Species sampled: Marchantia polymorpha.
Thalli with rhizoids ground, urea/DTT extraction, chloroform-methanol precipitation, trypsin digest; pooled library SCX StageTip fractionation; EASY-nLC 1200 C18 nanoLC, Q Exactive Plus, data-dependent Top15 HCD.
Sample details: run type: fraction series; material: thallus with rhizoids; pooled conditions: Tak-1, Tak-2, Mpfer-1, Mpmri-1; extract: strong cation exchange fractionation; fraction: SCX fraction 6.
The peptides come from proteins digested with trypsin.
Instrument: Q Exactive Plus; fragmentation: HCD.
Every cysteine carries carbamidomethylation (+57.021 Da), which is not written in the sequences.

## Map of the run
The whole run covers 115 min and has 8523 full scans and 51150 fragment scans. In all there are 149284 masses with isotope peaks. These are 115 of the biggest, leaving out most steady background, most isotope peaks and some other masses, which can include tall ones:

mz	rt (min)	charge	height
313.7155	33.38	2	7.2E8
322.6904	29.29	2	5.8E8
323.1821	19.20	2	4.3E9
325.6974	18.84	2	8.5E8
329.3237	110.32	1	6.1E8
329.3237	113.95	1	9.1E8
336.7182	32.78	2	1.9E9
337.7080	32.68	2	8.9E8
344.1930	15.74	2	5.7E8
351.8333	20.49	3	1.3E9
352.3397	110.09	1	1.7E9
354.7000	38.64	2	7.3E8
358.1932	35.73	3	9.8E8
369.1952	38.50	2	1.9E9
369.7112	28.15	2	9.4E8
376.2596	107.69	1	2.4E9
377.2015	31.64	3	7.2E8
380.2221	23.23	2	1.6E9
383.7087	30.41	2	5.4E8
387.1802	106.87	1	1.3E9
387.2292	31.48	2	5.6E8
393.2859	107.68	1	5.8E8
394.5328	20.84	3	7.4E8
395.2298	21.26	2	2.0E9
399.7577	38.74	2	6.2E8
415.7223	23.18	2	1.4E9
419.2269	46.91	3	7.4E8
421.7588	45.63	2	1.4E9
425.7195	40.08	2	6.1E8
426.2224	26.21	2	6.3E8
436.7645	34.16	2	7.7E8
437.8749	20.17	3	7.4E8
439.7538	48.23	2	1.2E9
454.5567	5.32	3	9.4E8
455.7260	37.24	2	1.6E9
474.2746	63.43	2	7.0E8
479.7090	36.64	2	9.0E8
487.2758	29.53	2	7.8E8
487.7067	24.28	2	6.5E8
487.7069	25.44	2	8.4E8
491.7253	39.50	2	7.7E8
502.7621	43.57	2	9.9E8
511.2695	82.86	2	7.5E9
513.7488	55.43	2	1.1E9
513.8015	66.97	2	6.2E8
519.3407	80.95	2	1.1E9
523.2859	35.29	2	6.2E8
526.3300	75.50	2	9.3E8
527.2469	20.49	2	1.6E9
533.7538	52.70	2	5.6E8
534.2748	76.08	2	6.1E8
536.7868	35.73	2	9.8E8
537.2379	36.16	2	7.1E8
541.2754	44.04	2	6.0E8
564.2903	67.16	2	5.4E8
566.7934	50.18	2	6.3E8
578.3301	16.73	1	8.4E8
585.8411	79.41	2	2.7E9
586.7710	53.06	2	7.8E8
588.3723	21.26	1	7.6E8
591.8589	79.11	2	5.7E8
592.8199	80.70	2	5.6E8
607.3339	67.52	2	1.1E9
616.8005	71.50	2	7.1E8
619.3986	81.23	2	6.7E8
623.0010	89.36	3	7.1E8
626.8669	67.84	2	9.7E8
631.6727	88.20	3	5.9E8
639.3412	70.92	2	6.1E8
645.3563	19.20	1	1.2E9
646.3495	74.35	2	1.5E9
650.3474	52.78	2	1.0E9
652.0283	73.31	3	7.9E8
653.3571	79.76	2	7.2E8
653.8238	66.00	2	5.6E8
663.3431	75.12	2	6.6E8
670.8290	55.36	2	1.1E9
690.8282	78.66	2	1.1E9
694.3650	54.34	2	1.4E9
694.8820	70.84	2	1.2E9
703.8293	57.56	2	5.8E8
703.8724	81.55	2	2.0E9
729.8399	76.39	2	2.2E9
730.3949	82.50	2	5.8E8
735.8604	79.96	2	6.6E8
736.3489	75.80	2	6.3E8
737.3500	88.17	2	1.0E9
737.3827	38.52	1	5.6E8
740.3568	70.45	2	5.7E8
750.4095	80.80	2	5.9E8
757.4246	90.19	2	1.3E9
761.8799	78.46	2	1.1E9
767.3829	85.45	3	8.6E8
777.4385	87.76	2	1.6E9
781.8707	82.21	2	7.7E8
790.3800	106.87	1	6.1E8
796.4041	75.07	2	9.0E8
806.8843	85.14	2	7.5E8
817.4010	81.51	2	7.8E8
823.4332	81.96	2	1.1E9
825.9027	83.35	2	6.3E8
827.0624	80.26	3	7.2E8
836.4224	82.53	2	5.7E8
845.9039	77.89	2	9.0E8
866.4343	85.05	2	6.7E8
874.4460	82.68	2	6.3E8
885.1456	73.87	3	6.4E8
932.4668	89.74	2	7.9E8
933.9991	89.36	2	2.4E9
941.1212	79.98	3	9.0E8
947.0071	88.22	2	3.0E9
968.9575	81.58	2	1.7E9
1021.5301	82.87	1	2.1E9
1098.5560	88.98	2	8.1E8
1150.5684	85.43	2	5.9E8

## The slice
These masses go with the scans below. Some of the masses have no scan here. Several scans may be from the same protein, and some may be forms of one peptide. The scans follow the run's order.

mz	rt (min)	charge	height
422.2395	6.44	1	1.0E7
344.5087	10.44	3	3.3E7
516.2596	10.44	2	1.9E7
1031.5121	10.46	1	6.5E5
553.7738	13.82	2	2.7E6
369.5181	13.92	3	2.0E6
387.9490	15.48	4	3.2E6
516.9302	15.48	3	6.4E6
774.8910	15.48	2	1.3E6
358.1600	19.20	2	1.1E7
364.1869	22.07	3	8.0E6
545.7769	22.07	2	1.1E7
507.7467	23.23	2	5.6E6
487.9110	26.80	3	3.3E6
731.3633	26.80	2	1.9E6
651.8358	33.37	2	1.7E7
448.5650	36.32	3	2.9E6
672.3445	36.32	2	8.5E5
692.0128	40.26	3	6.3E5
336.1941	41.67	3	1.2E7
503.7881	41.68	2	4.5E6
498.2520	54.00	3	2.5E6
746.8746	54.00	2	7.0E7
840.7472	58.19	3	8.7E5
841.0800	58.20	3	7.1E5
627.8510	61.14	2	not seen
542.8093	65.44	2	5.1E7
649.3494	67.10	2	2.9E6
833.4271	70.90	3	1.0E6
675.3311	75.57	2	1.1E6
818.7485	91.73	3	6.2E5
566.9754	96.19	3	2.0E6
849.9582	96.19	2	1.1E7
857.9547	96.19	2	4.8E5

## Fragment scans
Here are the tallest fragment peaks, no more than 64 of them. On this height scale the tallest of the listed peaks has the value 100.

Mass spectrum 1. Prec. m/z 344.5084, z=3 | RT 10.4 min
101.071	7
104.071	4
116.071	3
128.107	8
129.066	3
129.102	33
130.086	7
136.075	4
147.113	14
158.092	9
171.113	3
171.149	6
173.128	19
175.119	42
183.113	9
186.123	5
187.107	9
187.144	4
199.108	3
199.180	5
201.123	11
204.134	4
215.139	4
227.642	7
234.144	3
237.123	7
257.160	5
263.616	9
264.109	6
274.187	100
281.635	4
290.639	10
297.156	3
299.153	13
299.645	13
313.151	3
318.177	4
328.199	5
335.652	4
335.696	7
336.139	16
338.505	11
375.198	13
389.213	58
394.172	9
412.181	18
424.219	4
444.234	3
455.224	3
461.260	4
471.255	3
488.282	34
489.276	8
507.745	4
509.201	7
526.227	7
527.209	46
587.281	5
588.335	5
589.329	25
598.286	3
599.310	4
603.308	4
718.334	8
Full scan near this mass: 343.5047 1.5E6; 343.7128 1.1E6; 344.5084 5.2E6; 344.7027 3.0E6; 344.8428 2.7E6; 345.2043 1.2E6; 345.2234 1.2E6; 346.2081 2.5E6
Peptide: QGKDDVDVR (firm)
From: Ferredoxin--nitrite reductase, chloroplastic (Mp_3g24720, A0AAF6B4F9)
Assigned peaks: 101.071 a(1); 158.092 a(2); 175.119 y(1); 186.123 internal GK; 257.160 y(2)-NH3; 263.616 b(5)-H2O 2+; 264.109 b(5)-NH3 2+; 274.187 y(2); 297.156 b(3)-NH3; 313.151 b(6)-H2O 2+; 338.505 precursor-H2O 3+; 389.213 y(3); 412.181 b(4)-NH3; 471.255 y(4)-NH3; 488.282 y(4); 526.227 b(5)-H2O; 527.209 b(5)-NH3; 603.308 y(5); 718.334 y(6)

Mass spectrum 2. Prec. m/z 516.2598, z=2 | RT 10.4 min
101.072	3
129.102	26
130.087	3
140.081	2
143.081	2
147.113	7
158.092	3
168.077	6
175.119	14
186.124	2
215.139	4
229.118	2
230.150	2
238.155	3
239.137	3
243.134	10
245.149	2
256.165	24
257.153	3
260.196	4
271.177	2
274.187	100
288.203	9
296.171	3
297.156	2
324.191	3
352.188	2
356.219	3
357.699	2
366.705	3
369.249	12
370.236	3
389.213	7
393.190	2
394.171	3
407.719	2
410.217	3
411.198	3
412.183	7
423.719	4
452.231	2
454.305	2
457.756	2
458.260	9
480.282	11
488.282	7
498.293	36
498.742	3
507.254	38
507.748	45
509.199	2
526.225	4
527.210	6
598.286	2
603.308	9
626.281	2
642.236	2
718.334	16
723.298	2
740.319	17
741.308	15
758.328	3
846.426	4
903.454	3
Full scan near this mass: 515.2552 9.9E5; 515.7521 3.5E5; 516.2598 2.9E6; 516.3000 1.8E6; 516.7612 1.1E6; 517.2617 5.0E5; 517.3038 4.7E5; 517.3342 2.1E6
The same neutral mass as scan 1, in a different charge state and at about the same time. Shared peaks include that scan's y(1), y(2), y(3), y(4), y(5) and y(6).
Peptide: QGKDDVDVR (firm)
From: Ferredoxin--nitrite reductase, chloroplastic (Mp_3g24720, A0AAF6B4F9)
Assigned peaks: 101.072 a(1); 158.092 a(2); 168.077 b(2)-H2O; 175.119 y(1); 186.124 internal GK; 274.187 y(2); 296.171 b(3)-H2O; 297.156 b(3)-NH3; 389.213 y(3); 411.198 b(4)-H2O; 412.183 b(4)-NH3; 423.719 y(7) 2+; 452.231 y(8) 2+; 488.282 y(4); 507.254 precursor-H2O 2+; 507.748 precursor-NH3 2+; 526.225 b(5)-H2O; 527.210 b(5)-NH3; 603.308 y(5); 626.281 b(6)-NH3; 718.334 y(6); 740.319 b(7)-H2O; 741.308 b(7)-NH3; 758.328 b(7); 846.426 y(7); 903.454 y(8)

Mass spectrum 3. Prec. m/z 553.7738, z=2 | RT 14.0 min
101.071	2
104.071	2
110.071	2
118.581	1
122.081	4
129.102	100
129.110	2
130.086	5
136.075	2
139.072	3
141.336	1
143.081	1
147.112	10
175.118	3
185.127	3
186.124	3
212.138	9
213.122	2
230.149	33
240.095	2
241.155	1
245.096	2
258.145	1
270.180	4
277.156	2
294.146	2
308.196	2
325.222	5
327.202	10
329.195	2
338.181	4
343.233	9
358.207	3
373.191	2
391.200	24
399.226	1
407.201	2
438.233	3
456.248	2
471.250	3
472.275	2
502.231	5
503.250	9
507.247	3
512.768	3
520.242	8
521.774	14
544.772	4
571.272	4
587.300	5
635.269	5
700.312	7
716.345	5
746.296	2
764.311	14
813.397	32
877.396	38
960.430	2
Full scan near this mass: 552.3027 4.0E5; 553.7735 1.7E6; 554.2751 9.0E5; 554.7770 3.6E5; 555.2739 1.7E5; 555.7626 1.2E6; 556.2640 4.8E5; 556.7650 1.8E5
Peptide: TKLEDEPM(+15.99)K (firm)
From: Ferredoxin--nitrite reductase, chloroplastic (Mp_3g24720, A0AAF6B4F9)
Assigned peaks: 129.102 y(1)-H2O; 130.086 y(1)-NH3; 147.112 y(1); 212.138 b(2)-H2O; 213.122 b(2)-NH3; 230.149 b(2); 245.096 internal PM(+15.99); 294.146 y(2); 325.222 b(3)-H2O; 327.202 y(3)-CH4SO; 343.233 b(3); 373.191 y(3)-H2O; 391.200 y(3); 407.201 b(7) 2+; 456.248 y(4)-CH4SO; 471.250 y(8)-CH4SO 2+; 472.275 b(4); 502.231 y(4)-H2O; 503.250 y(8) 2+; 520.242 y(4); 521.774 precursor-CH4SO 2+; 544.772 precursor-H2O 2+; 571.272 y(5)-CH4SO; 587.300 b(5); 635.269 y(5); 700.312 y(6)-CH4SO; 716.345 b(6); 746.296 y(6)-H2O; 764.311 y(6); 813.397 b(7); 877.396 y(7); 960.430 b(8)

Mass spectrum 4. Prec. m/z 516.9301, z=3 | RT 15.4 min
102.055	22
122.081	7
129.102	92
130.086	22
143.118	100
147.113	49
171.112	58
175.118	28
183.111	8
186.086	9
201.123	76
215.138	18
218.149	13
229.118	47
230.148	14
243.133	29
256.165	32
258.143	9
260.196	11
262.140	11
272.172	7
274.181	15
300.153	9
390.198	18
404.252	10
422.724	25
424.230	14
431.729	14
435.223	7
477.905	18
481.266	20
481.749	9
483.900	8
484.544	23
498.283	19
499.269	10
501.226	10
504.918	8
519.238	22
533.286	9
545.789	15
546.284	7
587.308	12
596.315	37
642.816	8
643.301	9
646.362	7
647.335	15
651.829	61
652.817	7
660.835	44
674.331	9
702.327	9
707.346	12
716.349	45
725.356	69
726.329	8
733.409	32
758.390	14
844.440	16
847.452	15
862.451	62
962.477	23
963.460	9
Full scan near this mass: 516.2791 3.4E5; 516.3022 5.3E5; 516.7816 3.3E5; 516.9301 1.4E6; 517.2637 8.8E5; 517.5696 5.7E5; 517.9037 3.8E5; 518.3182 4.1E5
Peptide: VEETKDSLKEGADK (firm)
From: Uncharacterized protein (AXG93_638s1160, A0A176W525)
Assigned peaks: 102.055 immonium E; 129.102 y(1)-H2O; 130.086 y(1)-NH3; 147.113 y(1); 201.123 a(2); 229.118 b(2); 230.148 internal TK; 258.143 internal KE; 262.140 y(2); 390.198 y(4); 424.230 y(8) 2+; 501.226 y(5)-H2O; 519.238 y(5); 545.789 y(10) 2+; 587.308 b(5); 596.315 y(11) 2+; 647.335 y(6); 651.829 y(12)-H2O 2+; 660.835 y(12) 2+; 674.331 a(6); 702.327 b(6); 716.349 y(13)-H2O 2+; 725.356 y(13) 2+; 847.452 y(8); 962.477 y(9)

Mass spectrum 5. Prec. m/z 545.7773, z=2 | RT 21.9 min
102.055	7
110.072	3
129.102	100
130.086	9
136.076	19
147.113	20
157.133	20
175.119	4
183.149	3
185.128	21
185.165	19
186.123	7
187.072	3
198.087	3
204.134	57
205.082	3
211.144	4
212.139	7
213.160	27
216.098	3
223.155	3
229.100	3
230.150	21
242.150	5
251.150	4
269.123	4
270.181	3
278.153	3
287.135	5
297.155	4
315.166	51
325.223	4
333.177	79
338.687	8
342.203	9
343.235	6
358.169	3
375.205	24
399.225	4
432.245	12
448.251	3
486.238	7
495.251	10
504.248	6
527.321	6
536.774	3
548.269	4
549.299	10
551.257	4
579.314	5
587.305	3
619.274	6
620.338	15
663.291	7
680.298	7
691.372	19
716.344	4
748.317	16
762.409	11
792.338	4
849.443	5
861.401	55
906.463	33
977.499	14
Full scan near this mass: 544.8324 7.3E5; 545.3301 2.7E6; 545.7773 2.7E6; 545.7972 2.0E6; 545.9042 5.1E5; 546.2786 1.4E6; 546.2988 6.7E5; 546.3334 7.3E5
Against scan 3, this peptide measures about 15.99 Da lighter. Shared peaks include that scan's b(2), b(3), b(5), b(6) and y(1). Shifted by that mass: that scan's y(2) to 278.153, y(3) to 375.205, y(4) to 504.248, y(5) to 619.274, y(6) to 748.317.
Peptide: TKLEDEPMK (firm)
From: Ferredoxin--nitrite reductase, chloroplastic (Mp_3g24720, A0AAF6B4F9)
Assigned peaks: 102.055 immonium E; 129.102 y(1)-H2O; 130.086 y(1)-NH3; 147.113 y(1); 212.139 b(2)-H2O; 230.150 b(2); 278.153 y(2); 325.223 b(3)-H2O; 343.235 b(3); 375.205 y(3); 486.238 y(4)-H2O; 495.251 y(8) 2+; 504.248 y(4); 536.774 precursor-H2O 2+; 587.305 b(5); 619.274 y(5); 716.344 b(6); 748.317 y(6); 861.401 y(7)
Likely interfering peptide: IAGSAAATATTR, charge 2, m/z 545.80; its peaks: 175.119 y(1); 185.128 b(2); 242.150 b(3); 448.251 y(4); 549.299 y(5); 620.338 y(6); 691.372 y(7); 762.409 y(8); 849.443 y(9); 906.463 y(10); 977.499 y(11)

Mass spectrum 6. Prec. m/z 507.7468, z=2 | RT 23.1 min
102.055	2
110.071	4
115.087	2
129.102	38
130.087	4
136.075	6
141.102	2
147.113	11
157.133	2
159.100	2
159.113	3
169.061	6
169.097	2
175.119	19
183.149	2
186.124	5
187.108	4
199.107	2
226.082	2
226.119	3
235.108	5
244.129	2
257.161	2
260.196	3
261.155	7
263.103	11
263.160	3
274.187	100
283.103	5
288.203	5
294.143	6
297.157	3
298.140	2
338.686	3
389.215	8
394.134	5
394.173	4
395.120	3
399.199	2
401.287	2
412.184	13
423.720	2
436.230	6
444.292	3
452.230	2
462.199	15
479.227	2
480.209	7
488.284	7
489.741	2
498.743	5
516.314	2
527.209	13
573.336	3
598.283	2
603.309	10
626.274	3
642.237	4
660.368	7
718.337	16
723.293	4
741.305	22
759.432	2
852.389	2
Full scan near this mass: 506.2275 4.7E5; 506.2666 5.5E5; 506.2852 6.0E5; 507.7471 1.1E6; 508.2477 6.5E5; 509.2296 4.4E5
Relative to scan 1, this peptide measures about 17.02 Da lighter. Recurring here: scan 1's y(1), y(2), y(3), y(4), y(5) and y(6).
Peptide: (-17.03)-QGKDDVDVR (firm)
From: Ferredoxin--nitrite reductase, chloroplastic (Mp_3g24720, A0AAF6B4F9)
Assigned peaks: 169.061 b(2); 175.119 y(1); 186.124 internal GK; 244.129 internal KD; 257.161 y(2)-NH3; 274.187 y(2); 297.157 b(3); 389.215 y(3); 394.173 b(4)-H2O; 412.184 b(4); 423.720 y(7) 2+; 452.230 y(8) 2+; 488.284 y(4); 498.743 precursor-H2O 2+; 527.209 b(5); 598.283 a(6); 603.309 y(5); 626.274 b(6); 718.337 y(6); 723.293 b(7)-H2O; 741.305 b(7)

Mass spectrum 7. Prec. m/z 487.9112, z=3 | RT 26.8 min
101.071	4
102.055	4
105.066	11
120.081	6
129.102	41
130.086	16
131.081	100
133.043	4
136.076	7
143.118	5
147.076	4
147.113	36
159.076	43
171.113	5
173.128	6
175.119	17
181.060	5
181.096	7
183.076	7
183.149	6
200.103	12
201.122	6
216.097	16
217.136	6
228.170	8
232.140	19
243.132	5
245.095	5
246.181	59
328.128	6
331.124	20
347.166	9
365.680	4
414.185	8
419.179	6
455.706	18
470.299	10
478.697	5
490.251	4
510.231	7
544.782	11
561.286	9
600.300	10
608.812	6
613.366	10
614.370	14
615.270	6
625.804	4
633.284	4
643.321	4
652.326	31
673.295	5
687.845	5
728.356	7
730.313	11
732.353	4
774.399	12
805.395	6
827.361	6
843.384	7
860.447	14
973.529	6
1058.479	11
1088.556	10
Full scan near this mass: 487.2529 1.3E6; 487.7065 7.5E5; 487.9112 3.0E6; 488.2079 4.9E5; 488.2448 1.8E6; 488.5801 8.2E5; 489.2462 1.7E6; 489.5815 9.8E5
Peptide: SASQDLGNKAEDVK (firm)
From: Uncharacterized protein (AXG93_638s1160, A0A176W525)
Assigned peaks: 101.071 immonium Q; 102.055 immonium E; 129.102 y(1)-H2O; 130.086 y(1)-NH3; 131.081 a(2); 143.118 internal LG-CO; 147.113 y(1); 159.076 b(2); 171.113 internal LG; 216.097 internal SQ; 228.170 y(2)-H2O; 246.181 y(2); 331.124 internal SQD; 490.251 y(4); 544.782 y(10) 2+; 561.286 y(5); 600.300 y(11)-NH3 2+; 608.812 y(11) 2+; 643.321 y(12)-H2O 2+; 652.326 y(12) 2+; 687.845 y(13) 2+; 860.447 y(8); 973.529 y(9); 1088.556 y(10)
Likely interfering peptide: M(+15.99)PGYYDGR, charge 2, m/z 487.71; its peaks: 175.119 y(1); 232.140 y(2); 245.095 b(2); 347.166 y(3); 510.231 y(4); 673.295 y(5); 730.313 y(6); 827.361 y(7)

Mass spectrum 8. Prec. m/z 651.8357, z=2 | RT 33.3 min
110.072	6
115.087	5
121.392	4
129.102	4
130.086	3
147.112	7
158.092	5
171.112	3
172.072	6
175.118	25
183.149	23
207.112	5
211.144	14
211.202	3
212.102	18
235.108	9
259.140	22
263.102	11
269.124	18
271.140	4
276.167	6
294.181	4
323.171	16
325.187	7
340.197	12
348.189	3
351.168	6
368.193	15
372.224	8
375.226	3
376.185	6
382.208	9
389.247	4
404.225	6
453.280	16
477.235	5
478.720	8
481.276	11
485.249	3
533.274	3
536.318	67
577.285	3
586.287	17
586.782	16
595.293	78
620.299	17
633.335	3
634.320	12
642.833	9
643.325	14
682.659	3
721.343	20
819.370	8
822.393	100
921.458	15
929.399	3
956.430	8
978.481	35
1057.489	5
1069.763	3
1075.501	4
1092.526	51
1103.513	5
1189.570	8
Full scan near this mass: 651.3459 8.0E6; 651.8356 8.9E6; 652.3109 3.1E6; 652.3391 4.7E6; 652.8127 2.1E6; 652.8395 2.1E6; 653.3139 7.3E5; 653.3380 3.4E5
Peptide: LPNGVTTSEQTR (firm)
From: Ferredoxin--nitrite reductase, chloroplastic (Mp_3g24720, A0AAF6B4F9)
Assigned peaks: 158.092 y(1)-NH3; 172.072 internal NG; 175.118 y(1); 183.149 a(2); 211.144 b(2); 212.102 internal PN; 259.140 y(2)-NH3; 269.124 internal PNG; 271.140 internal NGV; 276.167 y(2); 325.187 b(3); 368.193 internal PNGV; 382.208 b(4); 404.225 y(3); 453.280 a(5); 481.276 b(5); 586.287 y(11)-H2O 2+; 586.782 y(11)-NH3 2+; 595.293 y(11) 2+; 620.299 y(5); 642.833 precursor-H2O 2+; 643.325 precursor-NH3 2+; 721.343 y(6); 822.393 y(7); 921.458 y(8); 978.481 y(9); 1075.501 y(10)-NH3; 1092.526 y(10); 1189.570 y(11)
Likely interfering peptide: AYLHAEEDVEK, charge 2, m/z 652.31; its peaks: 147.112 y(1); 235.108 b(2); 348.189 b(3); 375.226 y(3); 485.249 b(4); 819.370 y(7); 929.399 b(8); 956.430 y(8)

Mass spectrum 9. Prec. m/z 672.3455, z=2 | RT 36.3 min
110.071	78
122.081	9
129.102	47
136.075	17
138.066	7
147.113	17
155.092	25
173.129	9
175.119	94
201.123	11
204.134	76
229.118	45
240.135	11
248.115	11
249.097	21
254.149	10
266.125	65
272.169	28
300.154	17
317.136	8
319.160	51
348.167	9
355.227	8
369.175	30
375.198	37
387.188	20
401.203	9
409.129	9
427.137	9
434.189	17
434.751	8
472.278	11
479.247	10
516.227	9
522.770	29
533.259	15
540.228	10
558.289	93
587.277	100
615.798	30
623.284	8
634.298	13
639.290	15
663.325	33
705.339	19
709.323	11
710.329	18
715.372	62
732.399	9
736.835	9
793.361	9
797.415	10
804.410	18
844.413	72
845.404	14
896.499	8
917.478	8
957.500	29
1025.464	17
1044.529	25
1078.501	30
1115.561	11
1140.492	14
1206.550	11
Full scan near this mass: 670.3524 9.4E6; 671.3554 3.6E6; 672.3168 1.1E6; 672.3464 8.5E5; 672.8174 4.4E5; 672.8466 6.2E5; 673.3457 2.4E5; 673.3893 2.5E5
Peptide: LDASLEKPDAER (firm)
From: HRDC domain-containing protein (AXG93_4875s1180, A0A176WMV8)
Assigned peaks: 175.119 y(1); 201.123 a(2); 229.118 b(2); 300.154 b(3); 369.175 b(4)-H2O; 375.198 y(3); 387.188 b(4); 401.203 internal ASLE; 479.247 y(8) 2+; 522.770 y(9) 2+; 558.289 y(10) 2+; 587.277 y(5); 615.798 y(11) 2+; 715.372 y(6); 844.413 y(7); 957.500 y(8); 1044.529 y(9); 1115.561 y(10)

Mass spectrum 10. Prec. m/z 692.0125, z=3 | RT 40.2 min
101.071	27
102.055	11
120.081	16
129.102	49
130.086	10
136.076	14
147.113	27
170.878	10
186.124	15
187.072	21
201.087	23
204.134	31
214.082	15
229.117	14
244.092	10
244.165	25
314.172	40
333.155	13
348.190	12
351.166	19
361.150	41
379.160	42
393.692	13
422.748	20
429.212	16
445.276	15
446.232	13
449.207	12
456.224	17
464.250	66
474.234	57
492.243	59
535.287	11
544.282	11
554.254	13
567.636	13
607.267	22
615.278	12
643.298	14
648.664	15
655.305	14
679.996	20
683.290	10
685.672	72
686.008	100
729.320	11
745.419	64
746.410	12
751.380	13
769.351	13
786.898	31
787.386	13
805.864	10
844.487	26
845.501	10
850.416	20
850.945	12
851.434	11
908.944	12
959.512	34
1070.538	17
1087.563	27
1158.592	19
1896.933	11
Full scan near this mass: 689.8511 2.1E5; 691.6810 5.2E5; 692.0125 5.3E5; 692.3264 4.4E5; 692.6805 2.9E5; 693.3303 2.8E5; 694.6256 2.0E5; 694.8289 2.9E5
Peptide: EGADKATNQAQDVGKDLQGK isolated at M+1 (firm)
From: Uncharacterized protein (AXG93_638s1160, A0A176W525)
Assigned peaks: 101.071 immonium Q; 102.055 a(1); 129.102 y(1)-H2O; 130.086 y(1)-NH3; 147.113 y(1); 186.124 y(2)-H2O; 187.072 b(2); 204.134 y(2); 229.117 internal DL; 244.092 internal QD; 422.748 y(8) 2+; 445.276 y(4); 449.207 b(9)-H2O 2+; 535.287 y(10)-H2O 2+; 544.282 y(10) 2+; 554.254 b(6)-H2O; 615.278 b(12) 2+; 648.664 y(19) 3+; 655.305 b(7)-H2O; 685.672 precursor-H2O 3+; 686.008 precursor-NH3 3+; 745.419 y(7); 751.380 y(14) 2+; 769.351 b(8)-H2O; 786.898 y(15) 2+; 805.864 b(16)-H2O 2+; 844.487 y(8); 850.945 y(16) 2+; 959.512 y(9); 1070.538 y(10)-NH3; 1087.563 y(10); 1158.592 y(11)

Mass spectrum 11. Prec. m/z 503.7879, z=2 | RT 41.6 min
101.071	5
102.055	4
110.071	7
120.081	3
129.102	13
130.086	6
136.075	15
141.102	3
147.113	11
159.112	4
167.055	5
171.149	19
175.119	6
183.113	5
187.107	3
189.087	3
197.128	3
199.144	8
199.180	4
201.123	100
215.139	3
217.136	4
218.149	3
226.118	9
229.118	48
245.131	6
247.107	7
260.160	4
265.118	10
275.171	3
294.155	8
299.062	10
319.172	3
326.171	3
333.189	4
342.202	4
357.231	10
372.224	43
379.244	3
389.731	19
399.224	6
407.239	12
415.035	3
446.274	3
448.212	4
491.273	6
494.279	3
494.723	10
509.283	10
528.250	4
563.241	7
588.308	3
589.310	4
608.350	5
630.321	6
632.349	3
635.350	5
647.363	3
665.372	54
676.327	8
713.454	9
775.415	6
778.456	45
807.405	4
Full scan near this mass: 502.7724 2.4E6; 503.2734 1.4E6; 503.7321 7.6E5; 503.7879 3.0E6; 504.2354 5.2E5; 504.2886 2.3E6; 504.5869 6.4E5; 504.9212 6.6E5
Peptide: DLLGVHPQK (firm)
From: Ferredoxin--nitrite reductase, chloroplastic (Mp_3g24720, A0AAF6B4F9)
Assigned peaks: 101.071 immonium Q; 110.071 immonium H; 129.102 y(1)-H2O; 130.086 y(1)-NH3; 147.113 y(1); 201.123 a(2); 226.118 internal PQ; 229.118 b(2); 275.171 y(2); 294.155 internal GVH; 333.189 y(6) 2+; 342.202 b(3); 372.224 y(3); 389.731 y(7) 2+; 399.224 b(4); 407.239 internal LGVH; 446.274 y(8) 2+; 491.273 y(4)-H2O; 509.283 y(4); 608.350 y(5); 635.350 b(6); 665.372 y(6); 778.456 y(7)

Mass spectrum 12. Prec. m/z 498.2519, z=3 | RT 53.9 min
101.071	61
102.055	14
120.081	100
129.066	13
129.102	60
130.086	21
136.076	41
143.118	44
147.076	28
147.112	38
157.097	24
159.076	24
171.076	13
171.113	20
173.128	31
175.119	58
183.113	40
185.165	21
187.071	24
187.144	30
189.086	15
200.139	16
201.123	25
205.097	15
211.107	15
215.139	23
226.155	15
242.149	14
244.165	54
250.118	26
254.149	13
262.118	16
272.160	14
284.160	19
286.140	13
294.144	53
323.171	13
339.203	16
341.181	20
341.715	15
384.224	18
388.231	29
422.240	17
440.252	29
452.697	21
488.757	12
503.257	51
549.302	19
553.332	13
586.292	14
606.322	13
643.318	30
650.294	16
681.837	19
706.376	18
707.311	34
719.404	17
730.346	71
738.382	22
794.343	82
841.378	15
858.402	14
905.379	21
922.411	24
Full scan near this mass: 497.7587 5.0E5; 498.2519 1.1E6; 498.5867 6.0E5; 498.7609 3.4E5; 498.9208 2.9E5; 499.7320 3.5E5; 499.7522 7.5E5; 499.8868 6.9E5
Peptide: VGLTSIQSGM(+15.99)DNVR (firm)
From: Ferredoxin--nitrite reductase, chloroplastic (Mp_3g24720, A0AAF6B4F9)
Assigned peaks: 101.071 immonium Q; 129.102 a(2); 157.097 b(2); 175.119 y(1); 254.149 internal GLT-H2O; 272.160 internal GLT; 388.231 y(3); 440.252 b(5)-H2O; 452.697 y(8)-H2O 2+; 503.257 y(4); 553.332 b(6)-H2O; 586.292 y(5)-CH4SO; 643.318 y(6)-CH4SO; 650.294 y(5); 707.311 y(6); 730.346 y(7)-CH4SO; 794.343 y(7); 858.402 y(8)-CH4SO; 905.379 y(8)-NH3; 922.411 y(8)

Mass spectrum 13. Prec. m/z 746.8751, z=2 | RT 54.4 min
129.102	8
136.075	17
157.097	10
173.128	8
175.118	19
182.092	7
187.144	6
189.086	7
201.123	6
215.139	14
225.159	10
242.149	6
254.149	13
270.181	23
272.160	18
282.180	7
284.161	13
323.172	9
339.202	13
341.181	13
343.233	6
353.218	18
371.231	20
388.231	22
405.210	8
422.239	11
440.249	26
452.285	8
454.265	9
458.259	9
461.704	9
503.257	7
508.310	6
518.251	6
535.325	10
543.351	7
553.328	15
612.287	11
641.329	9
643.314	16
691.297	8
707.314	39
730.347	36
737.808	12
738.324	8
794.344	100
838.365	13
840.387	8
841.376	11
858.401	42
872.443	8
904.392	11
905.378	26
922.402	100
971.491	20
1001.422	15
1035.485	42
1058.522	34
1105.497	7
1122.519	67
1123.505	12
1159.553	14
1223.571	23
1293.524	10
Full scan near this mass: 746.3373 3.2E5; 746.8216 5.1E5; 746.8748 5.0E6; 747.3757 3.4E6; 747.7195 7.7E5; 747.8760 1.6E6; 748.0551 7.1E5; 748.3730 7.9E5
The same neutral mass as scan 12, in a different charge state and at about the same time. The peaks in common include scan 12's b(2), y(1), y(3), y(4), y(6), y(7) and y(8).
Peptide: VGLTSIQSGM(+15.99)DNVR (firm)
From: Ferredoxin--nitrite reductase, chloroplastic (Mp_3g24720, A0AAF6B4F9)
Assigned peaks: 129.102 a(2); 157.097 b(2); 173.128 internal SI-CO; 175.118 y(1); 187.144 internal LT-CO; 189.086 internal TS; 201.123 internal SI; 215.139 internal LT; 242.149 internal IQ; 254.149 internal GLT-H2O; 270.181 b(3); 272.160 internal GLT; 343.233 a(4); 353.218 b(4)-H2O; 371.231 b(4); 388.231 y(3); 440.249 b(5)-H2O; 458.259 b(5); 461.704 y(8) 2+; 503.257 y(4); 518.251 y(9) 2+; 553.328 b(6)-H2O; 612.287 y(11) 2+; 643.314 y(6)-CH4SO; 707.314 y(6); 730.347 y(7)-CH4SO; 794.344 y(7); 858.401 y(8)-CH4SO; 904.392 y(8)-H2O; 905.378 y(8)-NH3; 922.402 y(8); 971.491 y(9)-CH4SO; 1035.485 y(9); 1058.522 y(10)-CH4SO; 1105.497 y(10)-NH3; 1122.519 y(10); 1223.571 y(11)

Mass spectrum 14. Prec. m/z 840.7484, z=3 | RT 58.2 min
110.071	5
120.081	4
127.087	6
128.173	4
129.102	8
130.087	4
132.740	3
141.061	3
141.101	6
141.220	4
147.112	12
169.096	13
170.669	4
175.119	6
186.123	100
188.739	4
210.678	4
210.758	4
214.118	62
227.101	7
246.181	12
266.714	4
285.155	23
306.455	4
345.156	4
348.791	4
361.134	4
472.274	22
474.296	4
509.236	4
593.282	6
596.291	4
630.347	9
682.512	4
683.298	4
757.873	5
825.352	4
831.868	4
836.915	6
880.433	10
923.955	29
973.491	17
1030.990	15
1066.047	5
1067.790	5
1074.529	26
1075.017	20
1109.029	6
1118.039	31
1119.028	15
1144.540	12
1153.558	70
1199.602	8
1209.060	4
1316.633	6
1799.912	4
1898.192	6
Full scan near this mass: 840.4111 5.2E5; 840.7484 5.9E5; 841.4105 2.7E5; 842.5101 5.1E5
Peptide: NVASSDVSSSNSGERGELLGTPEVK isolated at M+1 (firm)
From: HRDC domain-containing protein (AXG93_4875s1180, A0A176WMV8)
Assigned peaks: 129.102 y(1)-H2O; 130.087 y(1)-NH3; 147.112 y(1); 186.123 a(2); 214.118 b(2); 227.101 internal PE; 246.181 y(2); 285.155 b(3); 361.134 internal ASSD; 472.274 y(4); 630.347 y(6); 836.915 y(16) 2+; 880.433 y(17) 2+; 923.955 y(18) 2+; 973.491 y(19) 2+; 1030.990 y(20) 2+; 1074.529 y(21) 2+; 1109.029 y(22)-H2O 2+; 1118.039 y(22) 2+; 1144.540 y(23)-H2O 2+; 1153.558 y(23) 2+

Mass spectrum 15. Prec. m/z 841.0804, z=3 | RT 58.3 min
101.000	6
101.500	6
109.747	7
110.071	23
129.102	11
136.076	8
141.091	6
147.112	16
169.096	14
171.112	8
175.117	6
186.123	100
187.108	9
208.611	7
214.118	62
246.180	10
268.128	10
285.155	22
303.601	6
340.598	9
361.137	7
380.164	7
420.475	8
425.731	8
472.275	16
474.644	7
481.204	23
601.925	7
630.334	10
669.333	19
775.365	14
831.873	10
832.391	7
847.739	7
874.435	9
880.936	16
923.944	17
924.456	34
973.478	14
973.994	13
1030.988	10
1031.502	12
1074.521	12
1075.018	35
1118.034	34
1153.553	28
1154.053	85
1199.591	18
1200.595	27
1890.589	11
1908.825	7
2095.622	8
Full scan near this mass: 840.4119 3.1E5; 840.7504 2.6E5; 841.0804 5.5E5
Peptide: NVASSDVSSSNSGERGELLGTPEVK isolated at M+2 (good)
From: HRDC domain-containing protein (AXG93_4875s1180, A0A176WMV8)
Assigned peaks: 129.102 y(1)-H2O; 147.112 y(1); 169.096 internal VS-H2O; 171.112 internal VA; 186.123 a(2); 187.108 internal VS; 214.118 b(2); 246.180 y(2); 268.128 b(3)-NH3; 285.155 b(3); 472.275 y(4); 630.334 y(6); 923.944 y(18) 2+; 973.478 y(19) 2+; 1074.521 y(21) 2+; 1075.018 y(21) 2+ isotope; 1118.034 y(22) 2+; 1153.553 y(23) 2+; 1154.053 y(23) 2+ isotope

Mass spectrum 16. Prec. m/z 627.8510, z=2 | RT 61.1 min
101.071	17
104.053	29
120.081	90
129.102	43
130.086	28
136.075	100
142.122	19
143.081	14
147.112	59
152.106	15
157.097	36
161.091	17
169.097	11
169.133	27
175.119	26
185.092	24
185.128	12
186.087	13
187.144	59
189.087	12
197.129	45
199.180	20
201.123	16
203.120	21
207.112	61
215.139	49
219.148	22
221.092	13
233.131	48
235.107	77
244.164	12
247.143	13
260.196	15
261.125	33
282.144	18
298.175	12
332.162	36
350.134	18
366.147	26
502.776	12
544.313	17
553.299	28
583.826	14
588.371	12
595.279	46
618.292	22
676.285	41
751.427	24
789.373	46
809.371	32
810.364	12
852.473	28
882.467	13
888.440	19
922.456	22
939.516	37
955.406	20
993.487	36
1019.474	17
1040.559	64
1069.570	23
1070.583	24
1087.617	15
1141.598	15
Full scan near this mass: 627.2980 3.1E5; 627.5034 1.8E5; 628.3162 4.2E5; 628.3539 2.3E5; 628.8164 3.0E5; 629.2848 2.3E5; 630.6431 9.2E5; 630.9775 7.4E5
Peptide: LTTSTYNTLIK (firm)
From: CCHC-type domain-containing protein (Mp_7g12900, A0AAF6BYY9)
Assigned peaks: 129.102 y(1)-H2O; 130.086 y(1)-NH3; 136.075 immonium Y; 147.112 y(1); 187.144 a(2); 197.129 b(2)-H2O; 215.139 b(2); 260.196 y(2); 298.175 b(3)-H2O; 588.371 y(5); 751.427 y(6); 852.473 y(7); 939.516 y(8); 1040.559 y(9); 1141.598 y(10)

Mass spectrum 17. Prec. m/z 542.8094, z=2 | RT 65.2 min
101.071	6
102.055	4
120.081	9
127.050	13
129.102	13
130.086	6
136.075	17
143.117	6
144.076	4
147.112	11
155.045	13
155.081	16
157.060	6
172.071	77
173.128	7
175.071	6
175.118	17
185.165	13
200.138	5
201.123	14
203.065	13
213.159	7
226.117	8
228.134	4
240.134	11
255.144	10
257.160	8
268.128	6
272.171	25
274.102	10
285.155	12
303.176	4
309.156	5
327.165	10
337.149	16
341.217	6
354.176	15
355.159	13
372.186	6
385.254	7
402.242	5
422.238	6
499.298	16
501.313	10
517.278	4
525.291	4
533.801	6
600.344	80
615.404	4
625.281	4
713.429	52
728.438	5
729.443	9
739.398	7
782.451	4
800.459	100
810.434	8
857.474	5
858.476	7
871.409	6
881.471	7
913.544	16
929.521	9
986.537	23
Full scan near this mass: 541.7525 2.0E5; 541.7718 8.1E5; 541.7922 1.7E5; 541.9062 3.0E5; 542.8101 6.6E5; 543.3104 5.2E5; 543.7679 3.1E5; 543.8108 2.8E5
Peptide: GNLSITNLPR (firm)
From: Ferredoxin--nitrite reductase, chloroplastic (Mp_3g24720, A0AAF6B4F9)
Assigned peaks: 144.076 a(2); 155.045 b(2)-NH3; 172.071 b(2); 173.128 internal LS-CO; 175.118 y(1); 200.138 internal NL-CO; 201.123 internal LS; 228.134 internal NL; 255.144 y(2)-NH3; 257.160 a(3); 268.128 b(3)-NH3; 272.171 y(2); 285.155 b(3); 354.176 b(4)-H2O; 355.159 b(4)-NH3; 372.186 b(4); 385.254 y(3); 499.298 y(4); 533.801 precursor-H2O 2+; 600.344 y(5); 713.429 y(6); 782.451 y(7)-H2O; 800.459 y(7); 913.544 y(8)

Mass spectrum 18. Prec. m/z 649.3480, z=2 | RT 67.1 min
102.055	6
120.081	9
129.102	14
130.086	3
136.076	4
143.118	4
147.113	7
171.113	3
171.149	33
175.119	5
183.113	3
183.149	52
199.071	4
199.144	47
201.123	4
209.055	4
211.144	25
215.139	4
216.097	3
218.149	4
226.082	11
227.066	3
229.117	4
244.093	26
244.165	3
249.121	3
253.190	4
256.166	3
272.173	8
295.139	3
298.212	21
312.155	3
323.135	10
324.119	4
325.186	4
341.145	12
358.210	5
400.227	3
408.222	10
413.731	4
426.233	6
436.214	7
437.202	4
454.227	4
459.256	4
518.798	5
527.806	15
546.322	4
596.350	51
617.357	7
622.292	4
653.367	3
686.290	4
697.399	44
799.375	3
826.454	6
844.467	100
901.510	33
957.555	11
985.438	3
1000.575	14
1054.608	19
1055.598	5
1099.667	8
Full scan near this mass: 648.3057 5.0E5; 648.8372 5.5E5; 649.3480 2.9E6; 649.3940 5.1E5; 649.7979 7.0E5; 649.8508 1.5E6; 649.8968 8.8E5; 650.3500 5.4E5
Peptide: ENPIFTPVQPR (firm)
From: HRDC domain-containing protein (AXG93_4875s1180, A0A176WMV8)
Assigned peaks: 102.055 a(1); 120.081 immonium F; 175.119 y(1); 183.149 internal PI-CO; 211.144 internal PI; 216.097 a(2); 226.082 b(2)-H2O; 227.066 b(2)-NH3; 244.093 b(2); 249.121 internal FT; 272.173 y(2); 323.135 b(3)-H2O; 324.119 b(3)-NH3; 325.186 internal NPI; 341.145 b(3); 358.210 internal PIF; 400.227 y(3); 413.731 y(7)-H2O 2+; 426.233 a(4); 436.214 b(4)-H2O; 437.202 b(4)-NH3; 454.227 b(4); 459.256 internal PIFT; 518.798 y(9)-H2O 2+; 527.806 y(9) 2+; 596.350 y(5); 697.399 y(6); 826.454 y(7)-H2O; 844.467 y(7); 957.555 y(8); 1054.608 y(9)
Likely interfering peptide: VVVVGGGIAGSAIAK, charge 2, m/z 649.39; its peaks: 147.113 y(1); 199.144 b(2); 218.149 y(2); 298.212 b(3); 546.322 y(6); 617.357 y(7); 901.510 y(11); 1000.575 y(12)

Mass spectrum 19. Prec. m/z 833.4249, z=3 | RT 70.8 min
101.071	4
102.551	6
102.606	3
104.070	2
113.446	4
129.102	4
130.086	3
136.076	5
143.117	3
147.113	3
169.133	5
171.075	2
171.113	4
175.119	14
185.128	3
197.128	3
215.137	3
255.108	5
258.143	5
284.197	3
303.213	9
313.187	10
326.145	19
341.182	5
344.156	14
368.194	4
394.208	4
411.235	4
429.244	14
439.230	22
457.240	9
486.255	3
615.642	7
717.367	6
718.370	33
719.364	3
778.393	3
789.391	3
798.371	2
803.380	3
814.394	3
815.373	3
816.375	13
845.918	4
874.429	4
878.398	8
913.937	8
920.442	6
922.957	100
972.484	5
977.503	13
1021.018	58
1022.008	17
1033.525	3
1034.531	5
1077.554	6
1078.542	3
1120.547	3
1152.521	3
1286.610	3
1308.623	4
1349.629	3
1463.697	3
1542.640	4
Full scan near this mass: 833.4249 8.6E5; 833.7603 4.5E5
Peptide: GGGTALPVPGGGLNTGASISGEQTDKR isolated at M+1 (good)
From: HRDC domain-containing protein (AXG93_4875s1180, A0A176WMV8)
Assigned peaks: 101.071 immonium Q; 143.117 internal GL-CO; 169.133 internal PV-CO; 171.113 internal GL; 175.119 y(1); 185.128 internal AL; 197.128 internal PV; 255.108 b(4)-H2O; 258.143 internal ISG; 303.213 y(2); 326.145 b(5)-H2O; 344.156 b(5); 429.244 a(6); 439.230 b(6)-H2O; 457.240 b(6); 816.375 y(7)-NH3; 845.918 y(17) 2+; 874.429 y(18) 2+; 920.442 y(8); 922.957 y(19) 2+; 972.484 y(20) 2+; 1021.018 y(21) 2+; 1033.525 y(9); 1034.531 y(9) isotope; 1077.554 y(22) 2+; 1120.547 y(10); 1463.697 y(14)

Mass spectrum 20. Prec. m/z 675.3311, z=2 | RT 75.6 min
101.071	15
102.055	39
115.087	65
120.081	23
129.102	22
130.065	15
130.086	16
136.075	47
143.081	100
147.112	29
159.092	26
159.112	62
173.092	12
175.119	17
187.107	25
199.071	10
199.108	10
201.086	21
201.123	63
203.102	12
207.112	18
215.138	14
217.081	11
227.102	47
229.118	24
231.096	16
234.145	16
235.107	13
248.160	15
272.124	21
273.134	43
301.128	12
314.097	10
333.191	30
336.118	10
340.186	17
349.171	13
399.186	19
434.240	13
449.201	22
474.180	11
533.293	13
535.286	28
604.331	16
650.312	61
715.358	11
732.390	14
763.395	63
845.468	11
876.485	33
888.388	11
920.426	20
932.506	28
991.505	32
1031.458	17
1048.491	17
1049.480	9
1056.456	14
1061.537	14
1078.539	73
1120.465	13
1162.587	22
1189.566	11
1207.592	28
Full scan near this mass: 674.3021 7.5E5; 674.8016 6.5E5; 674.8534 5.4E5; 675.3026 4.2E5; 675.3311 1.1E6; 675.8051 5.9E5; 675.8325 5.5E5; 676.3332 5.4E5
Peptide: AAESDLLDTTWK (firm)
From: Ferredoxin--nitrite reductase, chloroplastic (Mp_3g24720, A0AAF6B4F9)
Assigned peaks: 102.055 immonium E; 115.087 a(2); 129.102 y(1)-H2O; 130.086 y(1)-NH3; 143.081 b(2); 147.112 y(1); 159.092 immonium W; 173.092 internal AE-CO; 199.071 internal ES-H2O; 201.086 internal AE; 201.123 internal DL-CO; 203.102 internal TT; 217.081 internal ES; 229.118 internal DL; 272.124 b(3); 333.191 y(2); 434.240 y(3); 474.180 b(5); 535.286 y(4); 650.312 y(5); 763.395 y(6); 876.485 y(7); 991.505 y(8); 1078.539 y(9); 1189.566 y(10)-H2O

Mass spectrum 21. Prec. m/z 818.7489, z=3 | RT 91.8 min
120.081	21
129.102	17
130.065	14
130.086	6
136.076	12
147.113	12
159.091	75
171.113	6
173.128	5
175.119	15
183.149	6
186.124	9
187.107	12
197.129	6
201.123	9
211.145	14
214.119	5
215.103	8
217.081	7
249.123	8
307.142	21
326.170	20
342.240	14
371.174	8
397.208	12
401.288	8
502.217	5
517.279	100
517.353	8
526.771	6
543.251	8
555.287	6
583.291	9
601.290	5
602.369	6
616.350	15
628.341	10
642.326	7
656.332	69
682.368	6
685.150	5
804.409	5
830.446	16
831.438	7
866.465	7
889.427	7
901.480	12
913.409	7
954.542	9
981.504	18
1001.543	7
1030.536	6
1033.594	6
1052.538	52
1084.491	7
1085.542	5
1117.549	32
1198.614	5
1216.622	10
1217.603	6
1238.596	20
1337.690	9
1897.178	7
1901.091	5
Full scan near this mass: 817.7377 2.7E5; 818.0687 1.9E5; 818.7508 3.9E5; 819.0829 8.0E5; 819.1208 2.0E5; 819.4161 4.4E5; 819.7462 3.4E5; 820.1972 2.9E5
Peptide: RDAEAIPLDAWVSEADVVPLCK (firm)
From: Ferredoxin--nitrite reductase, chloroplastic (Mp_3g24720, A0AAF6B4F9)
Assigned peaks: 129.102 y(1)-H2O; 130.086 y(1)-NH3; 147.113 y(1); 159.091 immonium W; 183.149 internal IP-CO; 187.107 internal VS; 197.129 internal VP; 211.145 internal IP; 215.103 internal DV; 217.081 internal SE; 307.142 y(2); 326.170 internal PLD; 371.174 internal PLC; 397.208 internal PLDA; 517.279 y(4); 526.771 b(10) 2+; 543.251 b(5); 583.291 internal PLDAW; 616.350 y(5); 628.341 a(6); 656.332 b(6); 830.446 y(7); 866.465 b(8); 901.480 y(8); 981.504 b(9); 1030.536 y(9); 1052.538 b(10); 1117.549 y(10); 1198.614 y(11)-H2O; 1216.622 y(11); 1238.596 b(11); 1337.690 b(12)

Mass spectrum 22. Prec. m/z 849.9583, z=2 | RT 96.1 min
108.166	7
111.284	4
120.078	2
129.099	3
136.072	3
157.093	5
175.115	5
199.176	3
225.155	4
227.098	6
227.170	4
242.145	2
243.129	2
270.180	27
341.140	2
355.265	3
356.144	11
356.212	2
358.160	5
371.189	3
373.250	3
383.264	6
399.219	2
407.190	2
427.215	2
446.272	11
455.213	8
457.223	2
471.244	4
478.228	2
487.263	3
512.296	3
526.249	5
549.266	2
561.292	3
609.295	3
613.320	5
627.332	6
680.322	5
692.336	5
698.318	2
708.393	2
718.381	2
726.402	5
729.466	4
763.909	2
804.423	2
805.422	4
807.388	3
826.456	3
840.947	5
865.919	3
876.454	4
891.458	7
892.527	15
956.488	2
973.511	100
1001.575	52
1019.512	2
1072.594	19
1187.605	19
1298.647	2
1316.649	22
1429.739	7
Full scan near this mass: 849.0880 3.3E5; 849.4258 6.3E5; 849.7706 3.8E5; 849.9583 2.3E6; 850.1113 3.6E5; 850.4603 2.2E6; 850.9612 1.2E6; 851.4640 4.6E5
Peptide: GVLLEDVPALMDGLTR (firm)
From: Ferredoxin--nitrite reductase, chloroplastic (Mp_3g24720, A0AAF6B4F9)
Assigned peaks: 270.180 b(3); 358.160 internal LED; 383.264 b(4); 446.272 y(4); 471.244 internal LLED; 487.263 y(9) 2+; 561.292 y(5); 627.332 b(6); 692.336 y(6); 708.393 b(7)-H2O; 726.402 b(7); 805.422 y(7); 840.947 precursor-H2O 2+; 876.454 y(8); 956.488 y(9)-NH3; 973.511 y(9); 1187.605 y(11); 1298.647 y(12)-H2O; 1316.649 y(12); 1429.739 y(13)

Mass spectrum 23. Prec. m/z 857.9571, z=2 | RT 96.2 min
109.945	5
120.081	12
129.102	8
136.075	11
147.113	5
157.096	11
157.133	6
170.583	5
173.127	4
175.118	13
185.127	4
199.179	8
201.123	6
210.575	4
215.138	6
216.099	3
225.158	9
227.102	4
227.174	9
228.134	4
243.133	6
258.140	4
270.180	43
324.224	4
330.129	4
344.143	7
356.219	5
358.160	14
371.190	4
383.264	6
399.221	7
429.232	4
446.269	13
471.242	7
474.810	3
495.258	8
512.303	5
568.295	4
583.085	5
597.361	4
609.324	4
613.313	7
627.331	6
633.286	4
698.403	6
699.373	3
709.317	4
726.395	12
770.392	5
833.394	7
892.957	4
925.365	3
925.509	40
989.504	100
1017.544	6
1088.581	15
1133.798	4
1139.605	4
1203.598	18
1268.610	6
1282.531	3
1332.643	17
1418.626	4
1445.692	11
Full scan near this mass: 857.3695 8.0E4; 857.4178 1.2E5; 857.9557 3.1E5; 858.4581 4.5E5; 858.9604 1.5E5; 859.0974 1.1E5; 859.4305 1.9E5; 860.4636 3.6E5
Compared with scan 22, this peptide measures about 16.00 Da heavier. Recurring here: scan 22's b(3), b(4), b(6), b(7) and y(4). Shifted by that mass, divided by the ion's charge: that scan's y(9) to 989.504, y(9) 2+ to 495.258, y(11) to 1203.598, y(12) to 1332.643.
Peptide: GVLLEDVPALM(+15.99)DGLTR (firm)
From: Ferredoxin--nitrite reductase, chloroplastic (Mp_3g24720, A0AAF6B4F9)
Assigned peaks: 129.102 a(2); 157.096 b(2); 157.133 internal AL-CO; 175.118 y(1); 185.127 internal AL; 199.179 internal LL-CO; 215.138 internal LT; 227.174 internal LL; 243.133 internal LE; 270.180 b(3); 344.143 internal EDV; 356.219 internal LLE; 358.160 internal LED; 383.264 b(4); 446.269 y(4); 471.242 internal LLED; 495.258 y(9) 2+; 512.303 b(5); 609.324 b(6)-H2O; 627.331 b(6); 698.403 a(7); 726.395 b(7); 925.509 y(9)-CH4SO; 989.504 y(9); 1088.581 y(10); 1139.605 y(11)-CH4SO; 1203.598 y(11); 1332.643 y(12)

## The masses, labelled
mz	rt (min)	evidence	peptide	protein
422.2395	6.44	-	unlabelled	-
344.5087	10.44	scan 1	QGKDDVDVR	Ferredoxin--nitrite reductase, chloroplastic (A0AAF6B4F9)
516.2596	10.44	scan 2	QGKDDVDVR	Ferredoxin--nitrite reductase, chloroplastic (A0AAF6B4F9)
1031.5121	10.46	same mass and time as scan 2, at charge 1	QGKDDVDVR	Ferredoxin--nitrite reductase, chloroplastic (A0AAF6B4F9)
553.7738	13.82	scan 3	TKLEDEPM(+15.99)K	Ferredoxin--nitrite reductase, chloroplastic (A0AAF6B4F9)
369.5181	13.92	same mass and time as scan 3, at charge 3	TKLEDEPM(+15.99)K	Ferredoxin--nitrite reductase, chloroplastic (A0AAF6B4F9)
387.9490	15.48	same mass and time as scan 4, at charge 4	VEETKDSLKEGADK	Uncharacterized protein (A0A176W525)
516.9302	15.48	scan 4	VEETKDSLKEGADK	Uncharacterized protein (A0A176W525)
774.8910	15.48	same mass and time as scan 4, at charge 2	VEETKDSLKEGADK	Uncharacterized protein (A0A176W525)
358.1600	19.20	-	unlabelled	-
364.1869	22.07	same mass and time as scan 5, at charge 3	TKLEDEPMK	Ferredoxin--nitrite reductase, chloroplastic (A0AAF6B4F9)
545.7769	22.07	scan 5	TKLEDEPMK	Ferredoxin--nitrite reductase, chloroplastic (A0AAF6B4F9)
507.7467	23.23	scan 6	(-17.03)-QGKDDVDVR	Ferredoxin--nitrite reductase, chloroplastic (A0AAF6B4F9)
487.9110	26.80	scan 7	SASQDLGNKAEDVK	Uncharacterized protein (A0A176W525)
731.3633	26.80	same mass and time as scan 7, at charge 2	SASQDLGNKAEDVK	Uncharacterized protein (A0A176W525)
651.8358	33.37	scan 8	LPNGVTTSEQTR	Ferredoxin--nitrite reductase, chloroplastic (A0AAF6B4F9)
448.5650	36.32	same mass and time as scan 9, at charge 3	LDASLEKPDAER	HRDC domain-containing protein (A0A176WMV8)
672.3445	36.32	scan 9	LDASLEKPDAER	HRDC domain-containing protein (A0A176WMV8)
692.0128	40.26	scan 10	EGADKATNQAQDVGKDLQGK isolated at M+1	Uncharacterized protein (A0A176W525)
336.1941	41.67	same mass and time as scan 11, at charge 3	DLLGVHPQK	Ferredoxin--nitrite reductase, chloroplastic (A0AAF6B4F9)
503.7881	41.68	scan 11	DLLGVHPQK	Ferredoxin--nitrite reductase, chloroplastic (A0AAF6B4F9)
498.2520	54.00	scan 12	VGLTSIQSGM(+15.99)DNVR	Ferredoxin--nitrite reductase, chloroplastic (A0AAF6B4F9)
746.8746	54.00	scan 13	VGLTSIQSGM(+15.99)DNVR	Ferredoxin--nitrite reductase, chloroplastic (A0AAF6B4F9)
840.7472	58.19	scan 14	NVASSDVSSSNSGERGELLGTPEVK isolated at M+1	HRDC domain-containing protein (A0A176WMV8)
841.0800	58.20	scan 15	NVASSDVSSSNSGERGELLGTPEVK isolated at M+2	HRDC domain-containing protein (A0A176WMV8)
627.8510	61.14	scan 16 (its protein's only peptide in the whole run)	LTTSTYNTLIK	CCHC-type domain-containing protein (A0AAF6BYY9) (rests on one peptide)
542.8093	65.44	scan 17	GNLSITNLPR	Ferredoxin--nitrite reductase, chloroplastic (A0AAF6B4F9)
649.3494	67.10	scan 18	ENPIFTPVQPR	HRDC domain-containing protein (A0A176WMV8)
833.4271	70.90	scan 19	GGGTALPVPGGGLNTGASISGEQTDKR isolated at M+1	HRDC domain-containing protein (A0A176WMV8)
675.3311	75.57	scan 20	AAESDLLDTTWK	Ferredoxin--nitrite reductase, chloroplastic (A0AAF6B4F9)
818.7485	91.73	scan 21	RDAEAIPLDAWVSEADVVPLCK	Ferredoxin--nitrite reductase, chloroplastic (A0AAF6B4F9)
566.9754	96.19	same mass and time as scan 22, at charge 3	GVLLEDVPALMDGLTR	Ferredoxin--nitrite reductase, chloroplastic (A0AAF6B4F9)
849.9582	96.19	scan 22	GVLLEDVPALMDGLTR	Ferredoxin--nitrite reductase, chloroplastic (A0AAF6B4F9)
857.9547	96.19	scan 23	GVLLEDVPALM(+15.99)DGLTR	Ferredoxin--nitrite reductase, chloroplastic (A0AAF6B4F9)

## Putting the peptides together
- Scans 1, 2, 3, 5, 6, 8, 11, 12, 13, 17, 20, 21, 22 and 23: 9 peptides of Ferredoxin--nitrite reductase, chloroplastic (Mp_3g24720, A0AAF6B4F9). These scans cover residues 112-120, 143-151, 174-185, 212-241, 276-285, 331-352, 400-411 and 414-422 of its 618 residues.
- Scans 4, 7 and 10: 3 peptides of Uncharacterized protein (AXG93_638s1160, A0A176W525). These scans cover residues 126-139 and 146-174 of its 224 residues.
- Scans 9, 14, 15, 18 and 19: 4 peptides of HRDC domain-containing protein (AXG93_4875s1180, A0A176WMV8). These scans cover residues 105-116, 120-144, 560-570 and 945-971 of its 1111 residues.